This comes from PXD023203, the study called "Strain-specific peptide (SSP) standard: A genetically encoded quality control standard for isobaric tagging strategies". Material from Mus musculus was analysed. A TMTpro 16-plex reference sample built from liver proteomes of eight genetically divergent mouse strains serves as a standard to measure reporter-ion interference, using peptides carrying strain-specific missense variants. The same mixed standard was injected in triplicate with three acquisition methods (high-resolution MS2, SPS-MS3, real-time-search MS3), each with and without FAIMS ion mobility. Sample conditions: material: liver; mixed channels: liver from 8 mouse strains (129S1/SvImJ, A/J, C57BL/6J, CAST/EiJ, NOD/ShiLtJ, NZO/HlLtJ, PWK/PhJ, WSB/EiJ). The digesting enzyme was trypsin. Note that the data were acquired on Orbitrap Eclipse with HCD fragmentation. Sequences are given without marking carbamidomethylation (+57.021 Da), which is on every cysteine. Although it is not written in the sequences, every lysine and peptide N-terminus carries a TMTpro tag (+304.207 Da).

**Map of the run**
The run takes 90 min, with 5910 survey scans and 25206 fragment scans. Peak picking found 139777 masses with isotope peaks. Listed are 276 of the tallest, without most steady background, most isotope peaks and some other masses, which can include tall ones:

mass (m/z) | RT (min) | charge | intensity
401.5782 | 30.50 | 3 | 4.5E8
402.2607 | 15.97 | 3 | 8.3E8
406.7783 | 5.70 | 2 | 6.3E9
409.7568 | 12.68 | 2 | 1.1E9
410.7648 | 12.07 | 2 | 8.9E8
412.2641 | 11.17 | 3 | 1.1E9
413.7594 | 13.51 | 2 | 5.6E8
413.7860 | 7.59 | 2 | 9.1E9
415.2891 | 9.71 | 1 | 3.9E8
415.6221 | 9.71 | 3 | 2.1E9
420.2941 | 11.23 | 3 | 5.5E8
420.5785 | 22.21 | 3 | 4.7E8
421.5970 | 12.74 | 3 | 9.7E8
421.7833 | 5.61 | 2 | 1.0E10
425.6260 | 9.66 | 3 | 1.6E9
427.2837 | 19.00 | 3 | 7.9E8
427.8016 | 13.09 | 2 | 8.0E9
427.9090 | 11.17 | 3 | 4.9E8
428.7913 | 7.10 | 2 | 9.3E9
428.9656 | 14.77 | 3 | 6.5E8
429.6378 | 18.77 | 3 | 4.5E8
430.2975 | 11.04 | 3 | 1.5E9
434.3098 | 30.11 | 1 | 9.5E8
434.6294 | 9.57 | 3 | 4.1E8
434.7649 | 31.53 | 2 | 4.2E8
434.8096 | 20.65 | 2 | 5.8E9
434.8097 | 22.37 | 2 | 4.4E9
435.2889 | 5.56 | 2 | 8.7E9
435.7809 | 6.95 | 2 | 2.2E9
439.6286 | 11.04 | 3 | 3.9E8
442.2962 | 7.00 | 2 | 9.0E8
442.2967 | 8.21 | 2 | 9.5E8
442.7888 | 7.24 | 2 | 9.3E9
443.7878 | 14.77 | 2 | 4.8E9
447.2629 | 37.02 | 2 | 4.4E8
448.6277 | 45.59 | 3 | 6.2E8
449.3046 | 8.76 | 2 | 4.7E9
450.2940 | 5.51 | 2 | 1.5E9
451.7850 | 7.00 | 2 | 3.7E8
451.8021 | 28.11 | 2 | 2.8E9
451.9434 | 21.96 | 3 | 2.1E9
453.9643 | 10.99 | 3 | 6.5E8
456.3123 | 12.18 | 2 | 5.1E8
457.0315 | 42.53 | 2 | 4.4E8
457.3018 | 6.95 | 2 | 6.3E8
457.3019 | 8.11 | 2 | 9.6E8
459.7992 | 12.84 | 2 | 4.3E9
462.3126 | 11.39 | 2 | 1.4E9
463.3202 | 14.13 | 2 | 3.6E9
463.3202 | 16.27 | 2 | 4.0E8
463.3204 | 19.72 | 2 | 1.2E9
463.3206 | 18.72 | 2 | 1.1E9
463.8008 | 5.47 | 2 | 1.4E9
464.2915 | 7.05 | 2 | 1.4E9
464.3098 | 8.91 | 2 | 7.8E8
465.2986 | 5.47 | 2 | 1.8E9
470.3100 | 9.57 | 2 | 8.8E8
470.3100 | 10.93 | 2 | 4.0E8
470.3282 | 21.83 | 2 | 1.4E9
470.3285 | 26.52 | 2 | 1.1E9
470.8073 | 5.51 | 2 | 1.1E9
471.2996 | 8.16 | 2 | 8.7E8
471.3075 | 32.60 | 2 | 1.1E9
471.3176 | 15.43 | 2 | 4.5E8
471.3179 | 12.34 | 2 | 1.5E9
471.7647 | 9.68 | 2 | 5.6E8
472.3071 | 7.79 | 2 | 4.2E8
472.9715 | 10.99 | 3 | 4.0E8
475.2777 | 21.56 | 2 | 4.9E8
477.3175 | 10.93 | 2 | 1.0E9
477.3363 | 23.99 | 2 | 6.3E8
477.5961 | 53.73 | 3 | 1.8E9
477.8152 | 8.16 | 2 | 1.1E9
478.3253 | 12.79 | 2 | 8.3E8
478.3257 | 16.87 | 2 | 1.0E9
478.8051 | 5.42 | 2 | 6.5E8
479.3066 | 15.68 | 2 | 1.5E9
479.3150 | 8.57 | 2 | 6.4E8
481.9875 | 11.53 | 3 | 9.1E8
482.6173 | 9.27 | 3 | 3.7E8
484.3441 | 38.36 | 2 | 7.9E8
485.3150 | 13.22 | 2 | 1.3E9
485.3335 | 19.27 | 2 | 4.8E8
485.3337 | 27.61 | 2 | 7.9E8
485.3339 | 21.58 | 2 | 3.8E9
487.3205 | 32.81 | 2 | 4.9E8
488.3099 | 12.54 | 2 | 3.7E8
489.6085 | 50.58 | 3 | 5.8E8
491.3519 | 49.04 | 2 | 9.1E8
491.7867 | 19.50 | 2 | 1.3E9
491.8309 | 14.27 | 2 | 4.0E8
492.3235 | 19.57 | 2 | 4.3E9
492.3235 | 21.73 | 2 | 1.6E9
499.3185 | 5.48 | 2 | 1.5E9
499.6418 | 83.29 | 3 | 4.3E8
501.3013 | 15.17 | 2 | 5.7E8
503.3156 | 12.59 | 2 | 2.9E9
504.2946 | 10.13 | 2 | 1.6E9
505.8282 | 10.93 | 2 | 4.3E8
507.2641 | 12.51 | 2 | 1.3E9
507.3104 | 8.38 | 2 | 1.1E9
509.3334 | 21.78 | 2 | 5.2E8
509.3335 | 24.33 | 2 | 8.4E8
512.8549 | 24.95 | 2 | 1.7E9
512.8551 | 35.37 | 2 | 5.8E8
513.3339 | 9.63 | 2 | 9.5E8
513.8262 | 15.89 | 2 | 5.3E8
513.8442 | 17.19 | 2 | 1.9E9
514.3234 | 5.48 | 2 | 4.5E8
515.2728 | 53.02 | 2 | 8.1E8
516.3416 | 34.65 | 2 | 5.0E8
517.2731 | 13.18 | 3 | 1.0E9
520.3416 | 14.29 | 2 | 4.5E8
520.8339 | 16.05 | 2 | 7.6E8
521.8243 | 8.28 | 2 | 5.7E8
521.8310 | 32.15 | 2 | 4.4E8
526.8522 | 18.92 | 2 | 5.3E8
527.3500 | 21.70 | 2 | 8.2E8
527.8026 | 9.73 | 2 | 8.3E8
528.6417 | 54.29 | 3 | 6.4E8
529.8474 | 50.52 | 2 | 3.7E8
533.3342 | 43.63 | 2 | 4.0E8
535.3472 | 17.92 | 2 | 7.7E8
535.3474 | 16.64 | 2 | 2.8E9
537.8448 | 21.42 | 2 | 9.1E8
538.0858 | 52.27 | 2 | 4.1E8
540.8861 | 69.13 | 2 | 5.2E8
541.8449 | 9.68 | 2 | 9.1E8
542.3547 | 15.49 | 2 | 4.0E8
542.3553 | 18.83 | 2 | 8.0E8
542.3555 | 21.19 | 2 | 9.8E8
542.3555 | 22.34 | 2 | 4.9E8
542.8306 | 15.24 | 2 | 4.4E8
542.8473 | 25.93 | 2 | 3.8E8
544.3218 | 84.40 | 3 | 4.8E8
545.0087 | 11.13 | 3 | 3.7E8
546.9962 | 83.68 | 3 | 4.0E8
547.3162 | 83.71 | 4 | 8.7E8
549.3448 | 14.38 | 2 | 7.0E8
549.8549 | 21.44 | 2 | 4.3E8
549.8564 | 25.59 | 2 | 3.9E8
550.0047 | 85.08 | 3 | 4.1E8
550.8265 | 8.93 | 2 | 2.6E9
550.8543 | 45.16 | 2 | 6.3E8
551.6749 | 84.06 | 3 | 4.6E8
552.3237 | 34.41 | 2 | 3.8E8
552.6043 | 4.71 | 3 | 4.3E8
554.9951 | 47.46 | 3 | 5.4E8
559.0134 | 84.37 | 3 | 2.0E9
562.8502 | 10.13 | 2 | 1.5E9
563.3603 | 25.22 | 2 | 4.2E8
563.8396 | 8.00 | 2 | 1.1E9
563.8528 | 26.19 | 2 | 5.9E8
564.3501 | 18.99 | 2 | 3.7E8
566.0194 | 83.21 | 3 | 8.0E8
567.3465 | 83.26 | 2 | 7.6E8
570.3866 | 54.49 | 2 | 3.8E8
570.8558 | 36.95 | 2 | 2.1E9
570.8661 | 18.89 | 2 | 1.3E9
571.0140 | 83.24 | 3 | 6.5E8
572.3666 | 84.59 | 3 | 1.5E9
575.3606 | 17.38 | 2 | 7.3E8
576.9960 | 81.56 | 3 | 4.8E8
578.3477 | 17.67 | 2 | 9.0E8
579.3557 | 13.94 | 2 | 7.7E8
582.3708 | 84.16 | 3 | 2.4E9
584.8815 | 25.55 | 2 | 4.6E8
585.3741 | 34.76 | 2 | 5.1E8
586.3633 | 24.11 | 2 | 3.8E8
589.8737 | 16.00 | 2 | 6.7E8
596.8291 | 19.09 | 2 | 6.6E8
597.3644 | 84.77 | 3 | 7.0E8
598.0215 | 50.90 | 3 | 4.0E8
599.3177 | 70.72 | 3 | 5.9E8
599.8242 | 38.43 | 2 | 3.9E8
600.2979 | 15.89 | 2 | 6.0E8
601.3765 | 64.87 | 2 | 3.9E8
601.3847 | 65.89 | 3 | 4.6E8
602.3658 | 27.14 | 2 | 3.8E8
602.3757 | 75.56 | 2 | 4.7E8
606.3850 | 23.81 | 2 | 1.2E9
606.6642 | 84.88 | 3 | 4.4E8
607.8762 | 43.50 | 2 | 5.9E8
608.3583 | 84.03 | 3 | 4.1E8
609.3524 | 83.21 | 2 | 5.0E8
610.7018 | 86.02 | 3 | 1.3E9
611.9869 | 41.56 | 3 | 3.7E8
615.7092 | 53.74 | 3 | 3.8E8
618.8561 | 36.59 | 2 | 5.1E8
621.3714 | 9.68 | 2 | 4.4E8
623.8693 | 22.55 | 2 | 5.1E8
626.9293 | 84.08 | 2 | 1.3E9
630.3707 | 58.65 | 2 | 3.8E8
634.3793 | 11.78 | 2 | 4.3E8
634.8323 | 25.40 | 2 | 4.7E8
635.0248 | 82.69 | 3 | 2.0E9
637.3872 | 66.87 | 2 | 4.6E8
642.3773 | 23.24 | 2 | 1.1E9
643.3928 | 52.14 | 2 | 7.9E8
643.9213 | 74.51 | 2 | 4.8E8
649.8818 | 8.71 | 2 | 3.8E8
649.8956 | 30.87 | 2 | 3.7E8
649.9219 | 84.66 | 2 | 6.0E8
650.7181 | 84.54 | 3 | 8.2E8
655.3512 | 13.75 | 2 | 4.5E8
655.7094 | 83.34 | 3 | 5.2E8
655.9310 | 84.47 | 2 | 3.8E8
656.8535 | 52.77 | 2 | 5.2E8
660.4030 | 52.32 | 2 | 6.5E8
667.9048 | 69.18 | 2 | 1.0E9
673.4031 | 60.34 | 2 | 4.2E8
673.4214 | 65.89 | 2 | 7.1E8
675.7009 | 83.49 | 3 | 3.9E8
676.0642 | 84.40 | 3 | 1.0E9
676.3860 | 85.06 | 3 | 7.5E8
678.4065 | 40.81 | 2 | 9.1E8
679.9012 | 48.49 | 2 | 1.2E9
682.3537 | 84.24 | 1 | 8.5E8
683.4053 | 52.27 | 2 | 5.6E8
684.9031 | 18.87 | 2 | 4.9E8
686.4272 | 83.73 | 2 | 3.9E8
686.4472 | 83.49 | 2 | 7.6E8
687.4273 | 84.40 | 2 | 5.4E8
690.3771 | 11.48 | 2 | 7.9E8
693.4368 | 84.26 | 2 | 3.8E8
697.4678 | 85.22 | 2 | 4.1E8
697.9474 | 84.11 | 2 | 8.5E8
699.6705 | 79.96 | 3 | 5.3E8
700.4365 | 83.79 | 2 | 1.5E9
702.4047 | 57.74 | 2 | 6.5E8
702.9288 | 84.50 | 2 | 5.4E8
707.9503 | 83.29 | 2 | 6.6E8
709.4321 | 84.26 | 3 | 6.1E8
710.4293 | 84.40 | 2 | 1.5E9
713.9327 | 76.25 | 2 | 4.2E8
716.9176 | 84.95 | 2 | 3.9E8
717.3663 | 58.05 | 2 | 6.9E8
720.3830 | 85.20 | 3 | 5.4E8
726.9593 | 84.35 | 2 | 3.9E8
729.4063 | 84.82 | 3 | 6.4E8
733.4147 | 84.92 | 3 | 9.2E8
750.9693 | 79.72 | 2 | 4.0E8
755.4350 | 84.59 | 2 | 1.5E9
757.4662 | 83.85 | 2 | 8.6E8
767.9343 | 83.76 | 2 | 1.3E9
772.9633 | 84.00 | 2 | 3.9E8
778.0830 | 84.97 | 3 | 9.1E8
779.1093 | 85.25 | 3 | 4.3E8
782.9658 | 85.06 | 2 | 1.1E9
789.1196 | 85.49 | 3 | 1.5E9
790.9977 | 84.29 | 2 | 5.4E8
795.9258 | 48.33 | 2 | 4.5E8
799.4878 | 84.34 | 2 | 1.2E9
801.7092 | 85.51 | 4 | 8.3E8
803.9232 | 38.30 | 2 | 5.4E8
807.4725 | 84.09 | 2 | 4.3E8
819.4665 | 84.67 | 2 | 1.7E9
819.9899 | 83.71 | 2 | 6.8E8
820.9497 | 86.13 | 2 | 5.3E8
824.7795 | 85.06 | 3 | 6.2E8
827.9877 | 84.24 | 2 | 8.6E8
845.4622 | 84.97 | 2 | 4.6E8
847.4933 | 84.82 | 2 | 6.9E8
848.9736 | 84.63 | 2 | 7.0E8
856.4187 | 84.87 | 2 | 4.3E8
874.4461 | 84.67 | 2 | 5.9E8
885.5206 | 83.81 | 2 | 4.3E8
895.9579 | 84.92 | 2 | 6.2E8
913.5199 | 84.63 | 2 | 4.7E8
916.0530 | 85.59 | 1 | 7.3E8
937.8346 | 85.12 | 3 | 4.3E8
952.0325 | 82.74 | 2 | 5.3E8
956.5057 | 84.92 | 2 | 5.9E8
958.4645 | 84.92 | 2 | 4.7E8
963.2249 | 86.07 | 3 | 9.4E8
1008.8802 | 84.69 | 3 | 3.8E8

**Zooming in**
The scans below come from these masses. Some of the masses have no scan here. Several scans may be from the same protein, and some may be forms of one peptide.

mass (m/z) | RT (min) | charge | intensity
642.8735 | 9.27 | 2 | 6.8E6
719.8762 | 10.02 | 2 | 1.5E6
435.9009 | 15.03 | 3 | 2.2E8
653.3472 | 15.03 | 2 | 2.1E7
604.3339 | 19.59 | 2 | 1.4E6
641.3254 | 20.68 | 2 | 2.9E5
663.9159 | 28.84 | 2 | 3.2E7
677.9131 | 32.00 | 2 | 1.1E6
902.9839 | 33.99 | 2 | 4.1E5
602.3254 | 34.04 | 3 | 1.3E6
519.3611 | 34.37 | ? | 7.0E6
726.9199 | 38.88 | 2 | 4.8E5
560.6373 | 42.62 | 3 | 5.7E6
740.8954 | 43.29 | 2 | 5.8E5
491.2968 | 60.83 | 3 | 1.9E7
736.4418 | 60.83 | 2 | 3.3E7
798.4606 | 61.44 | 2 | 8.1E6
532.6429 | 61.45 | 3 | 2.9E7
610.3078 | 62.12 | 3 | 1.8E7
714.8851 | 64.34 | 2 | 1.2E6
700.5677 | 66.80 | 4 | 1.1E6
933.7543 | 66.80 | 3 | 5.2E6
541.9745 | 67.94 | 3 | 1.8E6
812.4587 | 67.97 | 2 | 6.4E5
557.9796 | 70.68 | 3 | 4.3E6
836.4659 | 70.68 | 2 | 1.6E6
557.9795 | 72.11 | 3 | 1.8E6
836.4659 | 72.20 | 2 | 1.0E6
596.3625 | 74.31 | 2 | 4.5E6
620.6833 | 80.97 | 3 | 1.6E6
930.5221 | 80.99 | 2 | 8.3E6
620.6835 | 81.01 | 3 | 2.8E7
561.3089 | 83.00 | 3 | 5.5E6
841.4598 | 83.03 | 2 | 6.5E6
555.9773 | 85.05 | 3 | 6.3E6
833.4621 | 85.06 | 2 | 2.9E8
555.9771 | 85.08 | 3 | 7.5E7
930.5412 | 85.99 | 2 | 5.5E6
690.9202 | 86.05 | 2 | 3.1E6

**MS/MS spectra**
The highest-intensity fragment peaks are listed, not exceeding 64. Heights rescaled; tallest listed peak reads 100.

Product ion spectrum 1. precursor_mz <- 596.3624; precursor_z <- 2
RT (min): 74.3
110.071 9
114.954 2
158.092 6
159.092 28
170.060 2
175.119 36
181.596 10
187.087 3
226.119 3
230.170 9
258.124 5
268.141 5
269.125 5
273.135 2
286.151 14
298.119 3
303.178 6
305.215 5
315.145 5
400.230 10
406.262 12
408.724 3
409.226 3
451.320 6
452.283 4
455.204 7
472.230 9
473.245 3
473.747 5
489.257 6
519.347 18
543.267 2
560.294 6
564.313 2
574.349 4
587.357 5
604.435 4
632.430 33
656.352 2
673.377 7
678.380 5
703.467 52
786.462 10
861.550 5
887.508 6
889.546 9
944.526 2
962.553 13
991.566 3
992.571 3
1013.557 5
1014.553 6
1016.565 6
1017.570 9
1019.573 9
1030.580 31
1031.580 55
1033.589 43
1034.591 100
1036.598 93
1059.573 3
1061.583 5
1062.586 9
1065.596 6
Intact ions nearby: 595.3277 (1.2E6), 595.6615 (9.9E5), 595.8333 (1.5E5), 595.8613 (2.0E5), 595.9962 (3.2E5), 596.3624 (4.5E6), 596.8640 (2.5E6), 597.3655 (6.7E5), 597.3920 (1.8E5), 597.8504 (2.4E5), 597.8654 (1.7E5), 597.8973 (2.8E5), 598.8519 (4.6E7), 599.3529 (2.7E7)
Possible identities:
* TLLAWQR, 99%
Labelled peaks:
175.119 → y1
303.178 → y2
489.257 → y3
560.294 → y4
673.377 → y5
786.462 → y6
406.262 → b1
519.347 → b2
632.430 → b3
703.467 → b4
889.546 → b5
158.092 → y1-NH3
286.151 → y2-NH3
472.230 → y3-NH3
543.267 → y4-NH3
656.352 → y5-NH3
604.435 → a3
861.550 → a5
587.357 → precursor-H2O^2
159.092 → imm. W
305.215 → tag ion

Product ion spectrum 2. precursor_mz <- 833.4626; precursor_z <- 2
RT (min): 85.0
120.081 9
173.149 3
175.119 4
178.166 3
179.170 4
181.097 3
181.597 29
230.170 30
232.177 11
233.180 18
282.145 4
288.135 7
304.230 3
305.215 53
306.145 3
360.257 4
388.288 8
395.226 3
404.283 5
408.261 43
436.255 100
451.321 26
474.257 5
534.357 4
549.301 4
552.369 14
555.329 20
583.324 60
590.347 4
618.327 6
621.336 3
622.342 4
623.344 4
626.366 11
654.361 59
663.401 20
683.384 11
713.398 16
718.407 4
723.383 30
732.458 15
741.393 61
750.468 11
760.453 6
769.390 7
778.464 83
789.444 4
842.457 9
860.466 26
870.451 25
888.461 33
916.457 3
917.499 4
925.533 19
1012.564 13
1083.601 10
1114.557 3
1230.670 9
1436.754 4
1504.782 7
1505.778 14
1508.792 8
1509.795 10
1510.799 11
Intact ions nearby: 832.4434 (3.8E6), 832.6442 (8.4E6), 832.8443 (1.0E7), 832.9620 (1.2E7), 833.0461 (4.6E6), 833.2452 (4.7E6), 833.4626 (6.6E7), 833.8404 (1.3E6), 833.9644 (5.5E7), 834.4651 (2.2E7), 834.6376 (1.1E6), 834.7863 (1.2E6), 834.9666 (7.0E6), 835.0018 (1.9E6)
Possible identities:
* MFASFPT[Formyl]TK, 90%
Labelled peaks:
451.321 → y1
552.369 → y2
778.464 → y4
925.533 → y5
1012.564 → y6
1083.601 → y7
1230.670 → y8
436.255 → b1
583.324 → b2
654.361 → b3
741.393 → b4
888.461 → b5
1114.557 → b7
534.357 → y2-H2O
663.401 → y3-H2O
760.453 → y4-H2O
723.383 → b4-H2O
870.451 → b5-H2O
408.261 → a1
555.329 → a2
626.366 → a3
713.398 → a4
860.466 → a5
288.135 → internal-FAS-H2O
306.145 → internal-FAS
120.081 → imm. F
305.215 → tag ion

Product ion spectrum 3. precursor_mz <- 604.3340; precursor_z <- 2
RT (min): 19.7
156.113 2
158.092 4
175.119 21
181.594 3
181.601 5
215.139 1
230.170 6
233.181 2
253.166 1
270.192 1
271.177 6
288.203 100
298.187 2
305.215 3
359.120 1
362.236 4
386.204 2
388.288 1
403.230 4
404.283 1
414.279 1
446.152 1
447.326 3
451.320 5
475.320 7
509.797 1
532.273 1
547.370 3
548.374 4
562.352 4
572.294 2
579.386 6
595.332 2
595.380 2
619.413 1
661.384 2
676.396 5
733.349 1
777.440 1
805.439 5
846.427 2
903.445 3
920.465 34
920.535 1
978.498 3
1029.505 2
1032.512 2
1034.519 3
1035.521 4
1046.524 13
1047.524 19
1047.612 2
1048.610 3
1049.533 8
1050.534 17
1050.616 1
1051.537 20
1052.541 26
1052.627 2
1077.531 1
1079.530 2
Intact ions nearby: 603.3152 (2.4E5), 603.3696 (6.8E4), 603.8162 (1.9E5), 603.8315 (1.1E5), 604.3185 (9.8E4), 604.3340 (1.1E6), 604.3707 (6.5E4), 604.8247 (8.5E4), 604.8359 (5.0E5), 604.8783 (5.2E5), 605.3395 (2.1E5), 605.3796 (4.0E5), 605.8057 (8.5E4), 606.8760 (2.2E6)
Possible identities:
* GLSNEDIR, 99%
Labelled peaks:
175.119 → y1
288.203 → y2
403.230 → y3
532.273 → y4
733.349 → y6
846.427 → y7
362.236 → b1
475.320 → b2
562.352 → b3
676.396 → b4
805.439 → b5
920.465 → b6
158.092 → y1-NH3
270.192 → y2-H2O
271.177 → y2-NH3
386.204 → y3-NH3
903.445 → b6-NH3
447.326 → a2
777.440 → a5
595.332 → precursor-H2O^2
359.120 → internal-NED
446.152 → internal-SNED
305.215 → tag ion

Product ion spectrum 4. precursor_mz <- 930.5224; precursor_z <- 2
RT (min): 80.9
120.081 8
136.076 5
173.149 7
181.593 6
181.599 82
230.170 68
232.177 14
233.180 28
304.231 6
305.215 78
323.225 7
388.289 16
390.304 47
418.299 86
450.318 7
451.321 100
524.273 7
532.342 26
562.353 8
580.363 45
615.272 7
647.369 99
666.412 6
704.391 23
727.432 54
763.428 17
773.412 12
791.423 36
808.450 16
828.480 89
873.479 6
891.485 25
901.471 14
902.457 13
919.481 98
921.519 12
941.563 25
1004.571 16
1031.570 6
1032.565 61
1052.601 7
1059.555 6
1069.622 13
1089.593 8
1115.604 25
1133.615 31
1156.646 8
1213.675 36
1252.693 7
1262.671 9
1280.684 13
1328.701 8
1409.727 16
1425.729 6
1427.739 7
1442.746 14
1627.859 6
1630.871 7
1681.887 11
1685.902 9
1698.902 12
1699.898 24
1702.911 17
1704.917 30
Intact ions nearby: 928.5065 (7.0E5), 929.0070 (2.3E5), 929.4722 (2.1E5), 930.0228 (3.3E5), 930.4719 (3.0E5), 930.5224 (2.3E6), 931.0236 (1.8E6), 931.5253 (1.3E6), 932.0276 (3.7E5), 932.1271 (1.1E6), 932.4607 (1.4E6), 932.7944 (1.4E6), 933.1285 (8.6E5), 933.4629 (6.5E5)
Possible identities:
* LNDGSQITFEK, 99%
Labelled peaks:
451.321 → y1
580.363 → y2
727.432 → y3
828.480 → y4
941.563 → y5
1069.622 → y6
1156.646 → y7
1213.675 → y8
1328.701 → y9
1442.746 → y10
418.299 → b1
532.342 → b2
647.369 → b3
704.391 → b4
791.423 → b5
919.481 → b6
1032.565 → b7
1133.615 → b8
1280.684 → b9
1409.727 → b10
562.353 → y2-H2O
1052.601 → y6-NH3
1425.729 → y10-NH3
773.412 → b5-H2O
901.471 → b6-H2O
902.457 → b6-NH3
1115.604 → b8-H2O
1262.671 → b9-H2O
390.304 → a1
763.428 → a5
891.485 → a6
1004.571 → a7
1252.693 → a9
921.519 → precursor-H2O^2
120.081 → imm. F
305.215 → tag ion

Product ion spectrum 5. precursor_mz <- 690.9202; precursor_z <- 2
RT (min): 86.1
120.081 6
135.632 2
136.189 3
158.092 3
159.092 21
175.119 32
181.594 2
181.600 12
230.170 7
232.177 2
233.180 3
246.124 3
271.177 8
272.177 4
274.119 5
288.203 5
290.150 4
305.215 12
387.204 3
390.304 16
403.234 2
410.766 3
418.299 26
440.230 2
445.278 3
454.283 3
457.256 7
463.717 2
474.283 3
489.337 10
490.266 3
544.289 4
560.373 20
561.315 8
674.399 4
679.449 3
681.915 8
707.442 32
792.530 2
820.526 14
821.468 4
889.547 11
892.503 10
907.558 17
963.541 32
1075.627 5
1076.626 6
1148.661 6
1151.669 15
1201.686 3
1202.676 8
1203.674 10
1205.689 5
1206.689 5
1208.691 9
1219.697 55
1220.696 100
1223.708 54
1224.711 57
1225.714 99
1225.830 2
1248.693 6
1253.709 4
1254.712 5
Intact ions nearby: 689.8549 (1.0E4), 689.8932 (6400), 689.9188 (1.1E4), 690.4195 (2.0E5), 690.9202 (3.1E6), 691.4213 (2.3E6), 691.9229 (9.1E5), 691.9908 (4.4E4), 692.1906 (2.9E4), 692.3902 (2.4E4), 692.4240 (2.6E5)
Possible identities:
* IAAFISWLR, 99%
Labelled peaks:
175.119 → y1
288.203 → y2
474.283 → y3
561.315 → y4
674.399 → y5
821.468 → y6
892.503 → y7
963.541 → y8
418.299 → b1
489.337 → b2
560.373 → b3
707.442 → b4
820.526 → b5
907.558 → b6
158.092 → y1-NH3
271.177 → y2-NH3
457.256 → y3-NH3
544.289 → y4-NH3
889.547 → b6-H2O
1075.627 → b7-H2O
390.304 → a1
679.449 → a4
792.530 → a5
681.915 → precursor-H2O^2
290.150 → internal-AAF
387.204 → internal-ISW
403.234 → internal-AAFI
120.081 → imm. F
159.092 → imm. W
305.215 → tag ion
1076.626 → b7-H2O+i

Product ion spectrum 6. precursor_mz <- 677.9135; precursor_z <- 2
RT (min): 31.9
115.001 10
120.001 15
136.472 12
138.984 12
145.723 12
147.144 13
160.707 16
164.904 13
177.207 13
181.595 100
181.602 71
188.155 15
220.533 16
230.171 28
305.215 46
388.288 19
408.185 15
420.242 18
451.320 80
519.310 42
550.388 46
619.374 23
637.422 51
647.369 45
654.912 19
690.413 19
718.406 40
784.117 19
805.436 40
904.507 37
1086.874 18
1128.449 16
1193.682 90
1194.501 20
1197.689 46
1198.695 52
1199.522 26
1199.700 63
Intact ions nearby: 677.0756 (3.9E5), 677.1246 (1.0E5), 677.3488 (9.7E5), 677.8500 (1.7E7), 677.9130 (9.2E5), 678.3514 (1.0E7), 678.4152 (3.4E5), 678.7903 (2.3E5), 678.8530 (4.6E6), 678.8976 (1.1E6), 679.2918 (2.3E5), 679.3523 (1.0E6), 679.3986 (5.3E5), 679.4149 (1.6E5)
Possible identities:
* S[Formyl]VQASVK, 90%
Labelled peaks:
451.320 → y1
550.388 → y2
637.422 → y3
420.242 → b1
519.310 → b2
647.369 → b3
718.406 → b4
805.436 → b5
904.507 → b6
619.374 → a3
690.413 → a4
305.215 → tag ion

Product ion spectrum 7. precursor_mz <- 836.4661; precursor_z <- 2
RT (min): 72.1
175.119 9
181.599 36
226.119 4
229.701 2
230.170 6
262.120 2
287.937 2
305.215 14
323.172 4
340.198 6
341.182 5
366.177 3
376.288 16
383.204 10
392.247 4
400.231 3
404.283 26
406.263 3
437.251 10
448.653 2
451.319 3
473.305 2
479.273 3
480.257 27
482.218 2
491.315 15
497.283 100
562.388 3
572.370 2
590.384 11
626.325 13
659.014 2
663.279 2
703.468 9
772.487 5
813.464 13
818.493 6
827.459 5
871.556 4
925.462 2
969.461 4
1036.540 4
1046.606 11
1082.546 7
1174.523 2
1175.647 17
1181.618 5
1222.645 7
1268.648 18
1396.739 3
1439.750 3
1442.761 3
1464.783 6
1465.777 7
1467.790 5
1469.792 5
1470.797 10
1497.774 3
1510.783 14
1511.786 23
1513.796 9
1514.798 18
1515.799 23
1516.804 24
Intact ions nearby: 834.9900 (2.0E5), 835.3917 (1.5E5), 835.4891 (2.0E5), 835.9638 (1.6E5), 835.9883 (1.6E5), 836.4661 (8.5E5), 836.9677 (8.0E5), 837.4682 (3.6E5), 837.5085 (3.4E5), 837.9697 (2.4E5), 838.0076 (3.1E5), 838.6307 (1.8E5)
Possible identities:
* VSVIS[Formyl]VEEPPQR, 85%
* anything else, 15%
Labelled peaks:
175.119 → y1
400.231 → y3
497.283 → y4
626.325 → y5
969.461 → y8
1082.546 → y9
1181.618 → y10
1268.648 → y11
404.283 → b1
491.315 → b2
590.384 → b3
703.468 → b4
818.493 → b5
1046.606 → b7
1175.647 → b8
383.204 → y3-NH3
479.273 → y4-H2O
480.257 → y4-NH3
473.305 → b2-H2O
572.370 → b3-H2O
376.288 → a1
562.388 → a3
827.459 → precursor-H2O^2
226.119 → internal-PQ
323.172 → internal-PPQ
305.215 → tag ion

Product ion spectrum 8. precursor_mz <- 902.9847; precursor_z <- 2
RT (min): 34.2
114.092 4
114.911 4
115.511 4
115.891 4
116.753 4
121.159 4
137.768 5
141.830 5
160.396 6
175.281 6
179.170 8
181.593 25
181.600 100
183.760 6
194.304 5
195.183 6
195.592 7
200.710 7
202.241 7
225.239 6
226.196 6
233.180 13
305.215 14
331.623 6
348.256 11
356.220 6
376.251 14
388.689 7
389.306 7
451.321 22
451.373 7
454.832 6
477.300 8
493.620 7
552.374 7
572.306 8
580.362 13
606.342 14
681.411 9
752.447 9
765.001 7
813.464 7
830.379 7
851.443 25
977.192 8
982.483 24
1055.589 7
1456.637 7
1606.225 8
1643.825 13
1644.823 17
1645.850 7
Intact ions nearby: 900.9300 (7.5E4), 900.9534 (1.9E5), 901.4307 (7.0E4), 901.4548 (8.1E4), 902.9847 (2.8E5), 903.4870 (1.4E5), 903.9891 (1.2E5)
Possible identities:
* ATESSAMAATEK, 99%
Labelled peaks:
451.321 → y1
580.362 → y2
681.411 → y3
752.447 → y4
376.251 → b1
477.300 → b2
606.342 → b3
851.443 → b6
982.483 → b7
348.256 → a1
305.215 → tag ion

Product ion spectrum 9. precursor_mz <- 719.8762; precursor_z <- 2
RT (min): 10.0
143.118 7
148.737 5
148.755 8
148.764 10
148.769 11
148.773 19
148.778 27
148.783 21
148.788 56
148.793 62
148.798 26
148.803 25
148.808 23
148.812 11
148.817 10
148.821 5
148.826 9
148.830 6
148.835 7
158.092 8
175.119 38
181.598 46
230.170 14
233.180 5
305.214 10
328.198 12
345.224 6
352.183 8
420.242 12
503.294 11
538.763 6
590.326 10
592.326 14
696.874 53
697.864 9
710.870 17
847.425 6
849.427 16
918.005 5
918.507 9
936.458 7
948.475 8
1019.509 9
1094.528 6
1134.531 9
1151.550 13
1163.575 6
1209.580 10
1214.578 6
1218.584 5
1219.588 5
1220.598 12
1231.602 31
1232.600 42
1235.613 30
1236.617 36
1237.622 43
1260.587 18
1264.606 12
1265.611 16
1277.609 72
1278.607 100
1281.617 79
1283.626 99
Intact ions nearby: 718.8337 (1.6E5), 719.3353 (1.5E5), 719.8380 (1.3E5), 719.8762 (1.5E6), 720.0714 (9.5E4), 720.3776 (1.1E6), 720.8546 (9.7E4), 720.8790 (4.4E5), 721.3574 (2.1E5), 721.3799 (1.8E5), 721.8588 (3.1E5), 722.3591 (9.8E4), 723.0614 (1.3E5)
Possible identities:
* S[Formyl]ATEQSGTGIR, 90%
Labelled peaks:
175.119 → y1
345.224 → y3
503.294 → y5
590.326 → y6
847.425 → y8
948.475 → y9
1019.509 → y10
420.242 → b1
592.326 → b3
849.427 → b5
936.458 → b6
1094.528 → b8
1151.550 → b9
158.092 → y1-NH3
328.198 → y3-NH3
1134.531 → b9-NH3
710.870 → precursor-H2O^2
305.214 → tag ion

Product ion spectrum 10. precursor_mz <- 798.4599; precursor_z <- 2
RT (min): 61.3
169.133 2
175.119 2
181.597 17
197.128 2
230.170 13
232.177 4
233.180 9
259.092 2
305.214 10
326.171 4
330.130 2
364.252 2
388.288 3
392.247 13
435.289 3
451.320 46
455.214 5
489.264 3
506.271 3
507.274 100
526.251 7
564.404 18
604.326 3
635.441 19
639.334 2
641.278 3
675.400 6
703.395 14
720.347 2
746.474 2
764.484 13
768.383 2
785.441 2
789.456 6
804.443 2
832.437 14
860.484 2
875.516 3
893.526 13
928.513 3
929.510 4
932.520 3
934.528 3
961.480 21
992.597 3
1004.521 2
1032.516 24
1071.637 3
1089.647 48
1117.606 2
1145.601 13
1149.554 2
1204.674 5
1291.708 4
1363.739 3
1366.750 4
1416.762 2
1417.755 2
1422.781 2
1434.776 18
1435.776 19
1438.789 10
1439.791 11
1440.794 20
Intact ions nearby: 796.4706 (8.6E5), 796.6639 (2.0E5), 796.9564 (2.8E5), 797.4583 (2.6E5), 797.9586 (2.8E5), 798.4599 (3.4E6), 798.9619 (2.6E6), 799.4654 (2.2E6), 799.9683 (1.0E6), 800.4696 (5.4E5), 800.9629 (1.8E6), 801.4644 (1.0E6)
Possible identities:
* SDPVEEAIK, 99%
Labelled peaks:
451.320 → y1
564.404 → y2
635.441 → y3
764.484 → y4
893.526 → y5
992.597 → y6
1089.647 → y7
1204.674 → y8
392.247 → b1
507.274 → b2
604.326 → b3
703.395 → b4
832.437 → b5
961.480 → b6
1032.516 → b7
1145.601 → b8
746.474 → y4-H2O
875.516 → y5-H2O
1071.637 → y7-H2O
489.264 → b2-H2O
364.252 → a1
675.400 → a4
804.443 → a5
1004.521 → a7
1117.606 → a8
789.456 → precursor-H2O^2
169.133 → internal-PV-CO
197.128 → internal-PV
259.092 → internal-EE
326.171 → internal-PVE
330.130 → internal-EEA
455.214 → internal-PVEE
526.251 → internal-PVEEA
639.334 → internal-PVEEAI
305.214 → tag ion

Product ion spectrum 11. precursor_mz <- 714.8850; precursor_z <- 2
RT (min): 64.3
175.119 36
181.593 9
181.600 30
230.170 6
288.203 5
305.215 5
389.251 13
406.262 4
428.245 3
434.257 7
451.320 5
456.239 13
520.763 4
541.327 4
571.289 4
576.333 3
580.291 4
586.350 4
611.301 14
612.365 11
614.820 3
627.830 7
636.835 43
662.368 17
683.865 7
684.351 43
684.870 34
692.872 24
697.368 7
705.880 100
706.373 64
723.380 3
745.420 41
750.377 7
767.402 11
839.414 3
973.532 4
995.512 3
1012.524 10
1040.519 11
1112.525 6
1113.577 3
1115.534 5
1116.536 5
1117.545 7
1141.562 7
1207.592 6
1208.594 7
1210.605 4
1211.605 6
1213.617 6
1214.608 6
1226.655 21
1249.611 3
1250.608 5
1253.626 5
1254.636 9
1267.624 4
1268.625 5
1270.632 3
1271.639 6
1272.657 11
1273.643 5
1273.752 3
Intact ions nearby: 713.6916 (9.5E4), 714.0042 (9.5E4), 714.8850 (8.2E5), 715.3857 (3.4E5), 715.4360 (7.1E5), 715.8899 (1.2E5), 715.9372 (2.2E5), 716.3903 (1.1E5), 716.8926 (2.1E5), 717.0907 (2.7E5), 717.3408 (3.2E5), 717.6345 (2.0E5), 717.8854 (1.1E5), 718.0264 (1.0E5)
Possible identities:
* EIDGGLETLR + a sodium ion in place of a proton (+21.982 Da) (site open), 90%
Labelled peaks:
175.119 → y1
288.203 → y2
389.251 → y3
745.420 → y7
973.532 → y9
456.239 → b1
684.351 → b3
1040.519 → b7
1141.562 → b8
428.245 → a1
541.327 → a2
1012.524 → a7
1113.577 → a8
705.880 → precursor-H2O^2
706.373 → precursor-NH3^2
305.215 → tag ion

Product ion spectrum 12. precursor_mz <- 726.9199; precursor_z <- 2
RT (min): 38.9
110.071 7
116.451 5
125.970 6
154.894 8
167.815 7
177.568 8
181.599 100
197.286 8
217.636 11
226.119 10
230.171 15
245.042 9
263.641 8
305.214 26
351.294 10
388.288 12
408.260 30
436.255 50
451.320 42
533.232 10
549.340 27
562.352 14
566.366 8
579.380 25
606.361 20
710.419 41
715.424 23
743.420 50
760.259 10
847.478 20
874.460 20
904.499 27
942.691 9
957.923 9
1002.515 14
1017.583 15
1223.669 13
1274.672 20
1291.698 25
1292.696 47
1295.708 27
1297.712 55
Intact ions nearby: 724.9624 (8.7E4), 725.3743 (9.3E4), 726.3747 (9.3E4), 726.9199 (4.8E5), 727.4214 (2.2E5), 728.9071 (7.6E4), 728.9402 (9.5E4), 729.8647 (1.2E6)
Possible identities:
* MIGHMQK, 99%
Labelled peaks:
451.320 → y1
579.380 → y2
710.419 → y3
847.478 → y4
904.499 → y5
1017.583 → y6
436.255 → b1
549.340 → b2
606.361 → b3
743.420 → b4
874.460 → b5
1002.515 → b6
562.352 → y2-NH3
408.260 → a1
715.424 → a4
110.071 → imm. H
305.214 → tag ion

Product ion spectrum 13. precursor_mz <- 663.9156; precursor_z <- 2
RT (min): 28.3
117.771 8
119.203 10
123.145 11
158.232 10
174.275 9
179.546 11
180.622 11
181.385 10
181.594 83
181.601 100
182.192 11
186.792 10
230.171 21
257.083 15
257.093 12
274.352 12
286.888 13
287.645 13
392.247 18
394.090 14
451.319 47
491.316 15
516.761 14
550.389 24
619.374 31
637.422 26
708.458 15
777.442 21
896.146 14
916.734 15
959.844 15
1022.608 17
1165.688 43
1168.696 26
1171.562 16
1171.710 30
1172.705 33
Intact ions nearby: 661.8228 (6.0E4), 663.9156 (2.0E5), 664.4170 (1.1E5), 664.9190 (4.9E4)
Compared with scan 6, the neutral mass is about 28.00 Da lighter. Recurring here: scan 6's y1, y2 and y3. Shifted by that mass: scan 6's b1 to 392.247, b2 to 491.316, b3 to 619.374, b5 to 777.442.
Possible identities:
* SVQASVK, 99%
Labelled peaks:
451.319 → y1
550.389 → y2
637.422 → y3
708.458 → y4
392.247 → b1
491.316 → b2
619.374 → b3
777.442 → b5

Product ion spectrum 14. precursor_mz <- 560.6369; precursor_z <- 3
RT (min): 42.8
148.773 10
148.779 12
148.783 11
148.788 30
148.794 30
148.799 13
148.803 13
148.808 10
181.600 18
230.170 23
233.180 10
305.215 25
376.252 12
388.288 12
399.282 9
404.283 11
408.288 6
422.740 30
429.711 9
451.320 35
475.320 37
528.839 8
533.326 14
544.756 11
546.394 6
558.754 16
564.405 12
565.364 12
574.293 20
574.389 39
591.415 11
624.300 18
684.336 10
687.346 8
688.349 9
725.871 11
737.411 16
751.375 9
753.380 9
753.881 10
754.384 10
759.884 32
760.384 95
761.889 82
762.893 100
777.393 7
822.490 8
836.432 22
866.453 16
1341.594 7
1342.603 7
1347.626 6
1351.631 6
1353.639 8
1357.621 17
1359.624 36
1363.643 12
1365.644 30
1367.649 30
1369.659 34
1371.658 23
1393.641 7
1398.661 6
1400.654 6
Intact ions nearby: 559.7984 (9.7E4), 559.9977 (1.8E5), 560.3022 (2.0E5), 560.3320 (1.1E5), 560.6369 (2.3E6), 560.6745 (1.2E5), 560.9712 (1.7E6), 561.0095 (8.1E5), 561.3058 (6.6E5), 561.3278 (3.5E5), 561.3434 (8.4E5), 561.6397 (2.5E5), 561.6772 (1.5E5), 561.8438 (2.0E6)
Possible identities:
* VETSDEEIK, carrying a sodium ion in place of a proton (+21.982 Da) at an undetermined site, 40%
* anything else, 60%
Labelled peaks:
451.320 → y1
564.405 → y2
422.740 → y4^2
574.293 → y7^2
404.283 → b1
533.326 → b2
836.432 → b5
546.394 → y2-H2O
305.215 → tag ion

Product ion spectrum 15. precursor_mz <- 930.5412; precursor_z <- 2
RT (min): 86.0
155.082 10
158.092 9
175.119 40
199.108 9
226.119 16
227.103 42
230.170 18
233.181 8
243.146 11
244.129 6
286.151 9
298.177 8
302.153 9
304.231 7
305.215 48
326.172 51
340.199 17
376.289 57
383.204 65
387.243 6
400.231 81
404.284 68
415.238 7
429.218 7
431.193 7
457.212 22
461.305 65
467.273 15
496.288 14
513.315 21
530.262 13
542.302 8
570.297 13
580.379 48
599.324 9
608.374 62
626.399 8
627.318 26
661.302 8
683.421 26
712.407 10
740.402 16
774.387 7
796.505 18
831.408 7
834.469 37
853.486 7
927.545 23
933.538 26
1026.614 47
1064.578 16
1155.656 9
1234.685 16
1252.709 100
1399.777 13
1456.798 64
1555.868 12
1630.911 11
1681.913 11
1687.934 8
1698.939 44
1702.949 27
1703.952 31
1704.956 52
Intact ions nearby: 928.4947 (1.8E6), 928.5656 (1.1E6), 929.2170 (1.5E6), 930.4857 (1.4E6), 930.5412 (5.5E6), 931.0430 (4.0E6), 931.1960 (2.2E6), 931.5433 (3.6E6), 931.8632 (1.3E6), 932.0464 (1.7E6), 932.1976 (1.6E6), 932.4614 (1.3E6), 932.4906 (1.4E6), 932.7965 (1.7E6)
Possible identities:
* VGFPEVMLGILPGAR, 99%
Labelled peaks:
175.119 → y1
400.231 → y4
513.315 → y5
626.399 → y6
683.421 → y7
796.505 → y8
927.545 → y9
1026.614 → y10
1155.656 → y11
1252.709 → y12
1399.777 → y13
1456.798 → y14
404.284 → b1
461.305 → b2
608.374 → b3
834.469 → b5
933.538 → b6
1064.578 → b7
1234.685 → b9
158.092 → y1-NH3
286.151 → y3-NH3
383.204 → y4-NH3
496.288 → y5-NH3
376.289 → a1
580.379 → a3
155.082 → internal-PG
199.108 → internal-PE-CO
226.119 → internal-PGA
227.103 → internal-PE
302.153 → internal-GFP
326.172 → internal-PEV
415.238 → internal-MLGI
431.193 → internal-GFPE
457.212 → internal-PEVM
570.297 → internal-PEVML
627.318 → internal-PEVMLG
305.215 → tag ion

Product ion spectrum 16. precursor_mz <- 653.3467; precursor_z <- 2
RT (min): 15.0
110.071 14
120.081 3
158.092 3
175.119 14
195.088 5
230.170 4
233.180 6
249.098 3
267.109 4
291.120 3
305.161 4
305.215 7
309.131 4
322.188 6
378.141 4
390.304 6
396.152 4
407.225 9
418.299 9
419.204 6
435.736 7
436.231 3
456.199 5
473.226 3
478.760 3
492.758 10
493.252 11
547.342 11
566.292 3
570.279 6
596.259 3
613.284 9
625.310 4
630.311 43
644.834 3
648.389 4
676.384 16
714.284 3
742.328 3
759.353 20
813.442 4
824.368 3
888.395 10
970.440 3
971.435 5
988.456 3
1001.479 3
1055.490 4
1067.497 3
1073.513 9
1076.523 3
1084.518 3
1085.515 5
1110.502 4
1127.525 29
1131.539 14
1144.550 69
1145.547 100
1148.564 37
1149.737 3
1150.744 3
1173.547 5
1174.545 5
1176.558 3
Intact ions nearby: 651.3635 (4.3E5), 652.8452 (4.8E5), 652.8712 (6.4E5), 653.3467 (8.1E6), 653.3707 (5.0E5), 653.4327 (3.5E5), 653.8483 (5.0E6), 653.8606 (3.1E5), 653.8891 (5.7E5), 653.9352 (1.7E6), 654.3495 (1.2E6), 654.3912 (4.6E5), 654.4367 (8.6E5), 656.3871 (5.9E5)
Possible identities:
* IEEHGNFR, 99%
Labelled peaks:
175.119 → y1
322.188 → y2
436.231 → y3
493.252 → y4
630.311 → y5
759.353 → y6
888.395 → y7
418.299 → b1
547.342 → b2
676.384 → b3
813.442 → b4
407.225 → b4^2
435.736 → b5^2
492.758 → b6^2
566.292 → b7^2
158.092 → y1-NH3
305.161 → y2-NH3
419.204 → y3-NH3
613.284 → y5-NH3
742.328 → y6-NH3
390.304 → a1
648.389 → a3
644.834 → precursor-NH3^2
309.131 → internal-HGN
378.141 → internal-EEH-H2O
396.152 → internal-EEH
456.199 → internal-HGNF
110.071 → imm. H
120.081 → imm. F
305.215 → tag ion

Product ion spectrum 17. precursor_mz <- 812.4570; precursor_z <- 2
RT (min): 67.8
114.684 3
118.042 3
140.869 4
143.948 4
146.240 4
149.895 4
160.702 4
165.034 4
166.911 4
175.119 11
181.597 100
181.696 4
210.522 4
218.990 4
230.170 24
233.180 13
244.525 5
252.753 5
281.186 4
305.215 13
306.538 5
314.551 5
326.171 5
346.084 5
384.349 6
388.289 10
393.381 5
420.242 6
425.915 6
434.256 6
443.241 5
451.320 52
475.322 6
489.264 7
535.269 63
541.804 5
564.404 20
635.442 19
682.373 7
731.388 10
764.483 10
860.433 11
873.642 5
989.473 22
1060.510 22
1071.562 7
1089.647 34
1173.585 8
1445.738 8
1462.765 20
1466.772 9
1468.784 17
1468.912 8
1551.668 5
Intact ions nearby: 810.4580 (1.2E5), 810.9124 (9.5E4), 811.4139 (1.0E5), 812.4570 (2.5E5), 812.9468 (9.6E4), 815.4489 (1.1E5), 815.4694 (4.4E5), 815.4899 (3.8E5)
Compared with scan 10, the neutral mass is about 27.99 Da heavier. The peaks in common include that scan's y1, y2, y3, y4 and y7. Moved by the same mass: that scan's b1 to 420.242, b2 to 535.269, b4 to 731.388, b5 to 860.433, b6 to 989.473.
Possible identities:
* S[Formyl]DPVEEAIK, 90%
Labelled peaks:
451.320 → y1
564.404 → y2
635.442 → y3
764.483 → y4
1089.647 → y7
420.242 → b1
535.269 → b2
731.388 → b4
860.433 → b5
989.473 → b6
1060.510 → b7
326.171 → internal-PVE
305.215 → tag ion

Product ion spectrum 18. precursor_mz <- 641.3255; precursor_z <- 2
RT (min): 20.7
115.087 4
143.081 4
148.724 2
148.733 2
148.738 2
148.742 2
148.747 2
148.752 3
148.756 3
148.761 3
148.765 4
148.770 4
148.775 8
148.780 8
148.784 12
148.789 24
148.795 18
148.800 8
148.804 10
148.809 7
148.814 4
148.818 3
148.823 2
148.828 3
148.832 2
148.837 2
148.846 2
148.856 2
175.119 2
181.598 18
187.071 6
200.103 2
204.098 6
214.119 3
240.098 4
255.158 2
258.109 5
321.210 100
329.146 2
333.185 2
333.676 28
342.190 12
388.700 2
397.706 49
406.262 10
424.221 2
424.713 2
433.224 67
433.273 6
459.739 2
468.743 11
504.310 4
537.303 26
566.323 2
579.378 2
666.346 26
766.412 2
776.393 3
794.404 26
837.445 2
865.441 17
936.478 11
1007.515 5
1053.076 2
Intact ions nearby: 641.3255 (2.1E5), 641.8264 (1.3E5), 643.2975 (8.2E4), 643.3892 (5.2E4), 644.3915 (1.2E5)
Possible identities:
* TMEQAAAAAN, 99%
Labelled peaks:
204.098 → y2
406.262 → b1
537.303 → b2
666.346 → b3
794.404 → b4
865.441 → b5
936.478 → b6
1007.515 → b7
187.071 → y2-NH3
258.109 → y3-NH3
329.146 → y4-NH3
776.393 → b4-H2O
766.412 → a4
837.445 → a5
214.119 → internal-AAA

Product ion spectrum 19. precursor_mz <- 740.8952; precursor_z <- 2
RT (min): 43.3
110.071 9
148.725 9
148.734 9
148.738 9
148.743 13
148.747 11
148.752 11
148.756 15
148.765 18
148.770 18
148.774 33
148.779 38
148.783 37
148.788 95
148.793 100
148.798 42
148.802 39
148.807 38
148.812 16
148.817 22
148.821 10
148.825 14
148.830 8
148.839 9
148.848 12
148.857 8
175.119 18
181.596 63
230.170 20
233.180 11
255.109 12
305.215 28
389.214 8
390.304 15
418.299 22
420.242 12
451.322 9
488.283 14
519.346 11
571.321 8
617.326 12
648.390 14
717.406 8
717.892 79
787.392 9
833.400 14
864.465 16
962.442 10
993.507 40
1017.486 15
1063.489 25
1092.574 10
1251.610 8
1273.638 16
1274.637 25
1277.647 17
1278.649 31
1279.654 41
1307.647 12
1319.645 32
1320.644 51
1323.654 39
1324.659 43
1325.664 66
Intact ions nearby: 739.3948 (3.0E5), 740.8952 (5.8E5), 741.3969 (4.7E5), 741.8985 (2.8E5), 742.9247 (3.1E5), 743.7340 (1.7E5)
Possible identities:
* ITESEEVVS[Formyl]R, 90%
Labelled peaks:
175.119 → y1
389.214 → y3
488.283 → y4
617.326 → y5
833.400 → y7
962.442 → y8
1063.489 → y9
418.299 → b1
519.346 → b2
648.390 → b3
864.465 → b5
993.507 → b6
1092.574 → b7
717.406 → b4-H2O
390.304 → a1
305.215 → tag ion

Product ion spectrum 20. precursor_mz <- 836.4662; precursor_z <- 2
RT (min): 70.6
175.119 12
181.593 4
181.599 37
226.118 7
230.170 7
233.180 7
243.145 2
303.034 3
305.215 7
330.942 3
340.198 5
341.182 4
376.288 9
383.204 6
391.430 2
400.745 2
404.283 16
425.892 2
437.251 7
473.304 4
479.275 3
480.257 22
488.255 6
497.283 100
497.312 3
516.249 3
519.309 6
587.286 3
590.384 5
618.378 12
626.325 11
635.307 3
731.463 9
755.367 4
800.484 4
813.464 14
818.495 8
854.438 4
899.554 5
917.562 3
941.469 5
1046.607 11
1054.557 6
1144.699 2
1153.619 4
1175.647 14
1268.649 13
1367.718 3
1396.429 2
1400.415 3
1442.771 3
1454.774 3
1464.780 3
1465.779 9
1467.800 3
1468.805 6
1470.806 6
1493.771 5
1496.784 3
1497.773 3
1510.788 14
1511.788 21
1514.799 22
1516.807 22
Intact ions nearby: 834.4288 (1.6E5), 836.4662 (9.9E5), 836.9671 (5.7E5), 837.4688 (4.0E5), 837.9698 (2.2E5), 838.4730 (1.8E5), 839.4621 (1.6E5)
Same precursor as scan 7, but 2 min earlier. A modification may sit on another residue here, which would move the fragments between the two sites. Recurring here: scan 7's b1, b5, b7, b8, y1, y4, y5 and y11.
Possible identities:
* VS[Formyl]VISVEEPPQR, 90%
Labelled peaks:
175.119 → y1
497.283 → y4
626.325 → y5
755.367 → y6
854.438 → y7
941.469 → y8
1054.557 → y9
1153.619 → y10
1268.649 → y11
404.283 → b1
519.309 → b2
618.378 → b3
731.463 → b4
818.495 → b5
917.562 → b6
1046.607 → b7
1175.647 → b8
383.204 → y3-NH3
479.275 → y4-H2O
480.257 → y4-NH3
800.484 → b5-H2O
899.554 → b6-H2O
376.288 → a1
590.384 → a3
226.118 → internal-PQ
305.215 → tag ion

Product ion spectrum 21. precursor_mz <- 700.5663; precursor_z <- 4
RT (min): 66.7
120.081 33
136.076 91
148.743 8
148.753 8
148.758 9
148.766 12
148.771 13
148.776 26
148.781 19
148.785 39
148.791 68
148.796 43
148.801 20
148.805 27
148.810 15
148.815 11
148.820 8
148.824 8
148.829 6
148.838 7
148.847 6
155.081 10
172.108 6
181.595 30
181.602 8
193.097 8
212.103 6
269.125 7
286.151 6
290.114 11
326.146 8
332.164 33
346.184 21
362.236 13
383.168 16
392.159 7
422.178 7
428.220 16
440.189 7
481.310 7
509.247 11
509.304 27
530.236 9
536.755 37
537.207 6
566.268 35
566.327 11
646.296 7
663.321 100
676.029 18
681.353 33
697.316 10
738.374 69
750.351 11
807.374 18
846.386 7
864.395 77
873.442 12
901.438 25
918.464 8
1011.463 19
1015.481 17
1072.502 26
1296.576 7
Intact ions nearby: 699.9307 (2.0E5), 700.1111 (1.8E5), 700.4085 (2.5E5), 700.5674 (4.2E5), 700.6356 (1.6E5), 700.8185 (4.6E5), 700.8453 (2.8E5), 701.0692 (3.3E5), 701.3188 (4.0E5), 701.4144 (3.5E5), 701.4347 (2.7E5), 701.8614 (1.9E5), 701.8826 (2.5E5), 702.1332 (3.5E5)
Possible identities:
* GFGDGYNGYGGGPGGGNFGGSPGYGGGR, 99%
Labelled peaks:
346.184 → y4
509.247 → y5
566.268 → y6
663.321 → y7
332.164 → y7^2
750.351 → y8
807.374 → y9
864.395 → y10
1011.463 → y11
1296.576 → y15
697.316 → y16^2
362.236 → b1
509.304 → b2
566.327 → b3
681.353 → b4
738.374 → b5
901.438 → b6
1015.481 → b7
1072.502 → b8
646.296 → y7-NH3
846.386 → y10-H2O
481.310 → a2
873.442 → a6
155.081 → internal-GP
212.103 → internal-GGP
269.125 → internal-GGGP
383.168 → internal-PGGGN
392.159 → internal-GYNG
530.236 → internal-PGGGNF
120.081 → imm. F
136.076 → imm. Y

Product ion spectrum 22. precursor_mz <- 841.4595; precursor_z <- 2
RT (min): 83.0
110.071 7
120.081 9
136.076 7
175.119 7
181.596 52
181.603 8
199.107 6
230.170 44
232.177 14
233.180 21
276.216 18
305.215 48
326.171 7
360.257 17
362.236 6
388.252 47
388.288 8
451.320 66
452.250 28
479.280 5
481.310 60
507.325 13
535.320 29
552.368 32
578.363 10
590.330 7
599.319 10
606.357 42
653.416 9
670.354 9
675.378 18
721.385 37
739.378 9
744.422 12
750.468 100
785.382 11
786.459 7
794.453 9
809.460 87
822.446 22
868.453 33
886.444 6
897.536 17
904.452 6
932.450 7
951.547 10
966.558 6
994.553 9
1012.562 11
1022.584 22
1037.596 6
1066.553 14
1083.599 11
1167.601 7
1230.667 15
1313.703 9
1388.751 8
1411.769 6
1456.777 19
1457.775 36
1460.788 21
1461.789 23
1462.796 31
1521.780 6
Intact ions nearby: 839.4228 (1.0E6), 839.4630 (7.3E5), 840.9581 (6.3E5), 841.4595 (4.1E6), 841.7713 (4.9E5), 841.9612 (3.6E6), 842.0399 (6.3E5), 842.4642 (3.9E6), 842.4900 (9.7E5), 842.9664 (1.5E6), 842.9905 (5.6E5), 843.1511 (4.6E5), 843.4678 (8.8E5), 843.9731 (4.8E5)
Against scan 2, this peptide measures about 15.99 Da heavier. The peaks in common include that scan's y1, y2, y6, y7 and y8. Shifted by that mass: that scan's b1 to 452.250, b2 to 599.319, b3 to 670.354.
Possible identities:
* M[Oxidation]FAS[Formyl]FPTTK, 90%
Labelled peaks:
451.320 → y1
552.368 → y2
653.416 → y3
750.468 → y4
897.536 → y5
1012.562 → y6
1083.599 → y7
1230.667 → y8
452.250 → b1
599.319 → b2
670.354 → b3
785.382 → b4
932.450 → b5
994.553 → y6-H2O
535.320 → b2-CH4SO
606.357 → b3-CH4SO
721.385 → b4-CH4SO
868.453 → b5-CH4SO
1066.553 → b7-CH4SO
1167.601 → b8-CH4SO
904.452 → a5
809.460 → precursor-CH4SO^2
120.081 → imm. F
305.215 → tag ion

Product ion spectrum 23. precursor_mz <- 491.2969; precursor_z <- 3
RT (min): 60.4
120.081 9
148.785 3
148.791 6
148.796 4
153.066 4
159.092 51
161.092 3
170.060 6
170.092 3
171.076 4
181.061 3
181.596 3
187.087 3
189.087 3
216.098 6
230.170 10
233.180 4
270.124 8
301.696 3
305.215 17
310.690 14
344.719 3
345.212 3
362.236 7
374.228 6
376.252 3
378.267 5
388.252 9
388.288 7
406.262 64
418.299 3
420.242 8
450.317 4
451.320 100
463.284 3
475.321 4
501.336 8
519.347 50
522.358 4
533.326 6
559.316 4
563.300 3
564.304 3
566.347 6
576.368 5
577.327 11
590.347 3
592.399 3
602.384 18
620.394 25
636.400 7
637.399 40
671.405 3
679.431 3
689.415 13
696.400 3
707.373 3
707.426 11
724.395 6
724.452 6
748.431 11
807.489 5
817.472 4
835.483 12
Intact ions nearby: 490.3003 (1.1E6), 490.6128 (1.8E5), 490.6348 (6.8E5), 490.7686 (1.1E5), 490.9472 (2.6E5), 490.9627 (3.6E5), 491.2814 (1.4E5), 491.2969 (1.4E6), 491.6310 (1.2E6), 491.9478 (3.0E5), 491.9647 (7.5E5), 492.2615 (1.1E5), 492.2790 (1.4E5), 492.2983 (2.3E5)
Possible identities:
* TITSQWK, 98%
Labelled peaks:
451.320 → y1
637.399 → y2
406.262 → b1
519.347 → b2
620.394 → b3
707.426 → b4
835.483 → b5
310.690 → y2-NH3^2
748.431 → y3-NH3
501.336 → b2-H2O
602.384 → b3-H2O
689.415 → b4-H2O
817.472 → b5-H2O
378.267 → a1
592.399 → a3
679.431 → a4
807.489 → a5
161.092 → internal-TS-CO
171.076 → internal-TS-H2O
189.087 → internal-TS
216.098 → internal-SQ
159.092 → imm. W
305.215 → tag ion

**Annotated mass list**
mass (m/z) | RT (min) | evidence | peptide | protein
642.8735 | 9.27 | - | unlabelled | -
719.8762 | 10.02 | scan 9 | S[Formyl]ATEQSGTGIR | Aifm1
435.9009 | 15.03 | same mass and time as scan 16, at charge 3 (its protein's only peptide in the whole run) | IEEHGNFR | Mup17 (rests on one peptide)
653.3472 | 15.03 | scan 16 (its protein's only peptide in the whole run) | IEEHGNFR | Mup17 (rests on one peptide)
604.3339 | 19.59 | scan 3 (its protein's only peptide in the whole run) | GLSNEDIR | Cyp4f13 (rests on one peptide)
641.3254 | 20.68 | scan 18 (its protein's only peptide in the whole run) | TMEQAAAAAN | Snrpb2 (rests on one peptide)
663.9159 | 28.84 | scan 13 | SVQASVK | Ehhadh
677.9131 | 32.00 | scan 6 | S[Formyl]VQASVK | Ehhadh
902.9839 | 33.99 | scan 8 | ATESSAMAATEK | a variant or close relative of Ndufa7
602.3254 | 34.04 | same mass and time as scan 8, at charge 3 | ATESSAMAATEK | a variant or close relative of Ndufa7
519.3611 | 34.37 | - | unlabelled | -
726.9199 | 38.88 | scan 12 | MIGHMQK | Agxt
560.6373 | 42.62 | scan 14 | VETSDEEIK and a sodium ion in place of a proton (+21.982 Da), position not fixed by the fragments (only a guess) | Ephx1, if the peptide is right
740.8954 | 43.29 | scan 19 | ITESEEVVS[Formyl]R | Lmna
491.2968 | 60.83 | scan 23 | TITSQWK | Aldh6a1 (or a close relative)
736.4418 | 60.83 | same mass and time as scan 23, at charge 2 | TITSQWK | Aldh6a1 (or a close relative)
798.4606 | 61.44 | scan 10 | SDPVEEAIK | Ehhadh
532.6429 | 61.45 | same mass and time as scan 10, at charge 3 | SDPVEEAIK | Ehhadh
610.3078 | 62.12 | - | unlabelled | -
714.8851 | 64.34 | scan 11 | EIDGGLETLR and a sodium ion in place of a proton (+21.982 Da), position not fixed by the fragments | Etfb
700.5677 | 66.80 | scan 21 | GFGDGYNGYGGGPGGGNFGGSPGYGGGR | Hnrnpa2b1
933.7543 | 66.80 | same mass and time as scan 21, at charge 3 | GFGDGYNGYGGGPGGGNFGGSPGYGGGR | Hnrnpa2b1
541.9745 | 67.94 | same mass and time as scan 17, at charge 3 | S[Formyl]DPVEEAIK | Ehhadh
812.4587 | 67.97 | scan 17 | S[Formyl]DPVEEAIK | Ehhadh
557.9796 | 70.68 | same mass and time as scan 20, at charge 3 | VS[Formyl]VISVEEPPQR | Etfb
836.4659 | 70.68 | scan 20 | VS[Formyl]VISVEEPPQR | Etfb
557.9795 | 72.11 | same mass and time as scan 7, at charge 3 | VSVIS[Formyl]VEEPPQR | Etfb
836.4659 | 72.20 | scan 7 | VSVIS[Formyl]VEEPPQR | Etfb
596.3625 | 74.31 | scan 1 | TLLAWQR | Plbd1
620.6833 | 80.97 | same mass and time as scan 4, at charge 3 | LNDGSQITFEK | Aifm1
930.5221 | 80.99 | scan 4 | LNDGSQITFEK | Aifm1
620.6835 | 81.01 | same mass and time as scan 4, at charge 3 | LNDGSQITFEK | Aifm1
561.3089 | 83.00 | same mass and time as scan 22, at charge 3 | M[Oxidation]FAS[Formyl]FPTTK | Hba (or a close relative)
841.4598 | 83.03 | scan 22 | M[Oxidation]FAS[Formyl]FPTTK | Hba (or a close relative)
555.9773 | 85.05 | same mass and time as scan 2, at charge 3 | MFASFPT[Formyl]TK | Hba (or a close relative)
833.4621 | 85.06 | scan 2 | MFASFPT[Formyl]TK | Hba (or a close relative)
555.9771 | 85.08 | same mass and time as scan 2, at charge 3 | MFASFPT[Formyl]TK | Hba (or a close relative)
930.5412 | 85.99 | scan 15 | VGFPEVMLGILPGAR | Ehhadh
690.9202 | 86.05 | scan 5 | IAAFISWLR | Sec24a

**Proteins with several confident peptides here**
- Scans 4 and 9: 2 peptides of Apoptosis-inducing factor 1, mitochondrial (Aifm1, Q9Z0X1). These scans cover residues 244-254 and 518-528 of its 612 residues.
- Scans 6, 10, 13, 15 and 17: 3 peptides of Peroxisomal bifunctional enzyme (Ehhadh, Q9DBM2). These scans cover residues 118-132, 173-181 and 234-240 of its 718 residues.
- Scans 7, 11 and 20: 2 peptides of Electron transfer flavoprotein subunit beta (Etfb, Q9DCW4). These scans cover residues 165-174 and 222-233 of its 255 residues.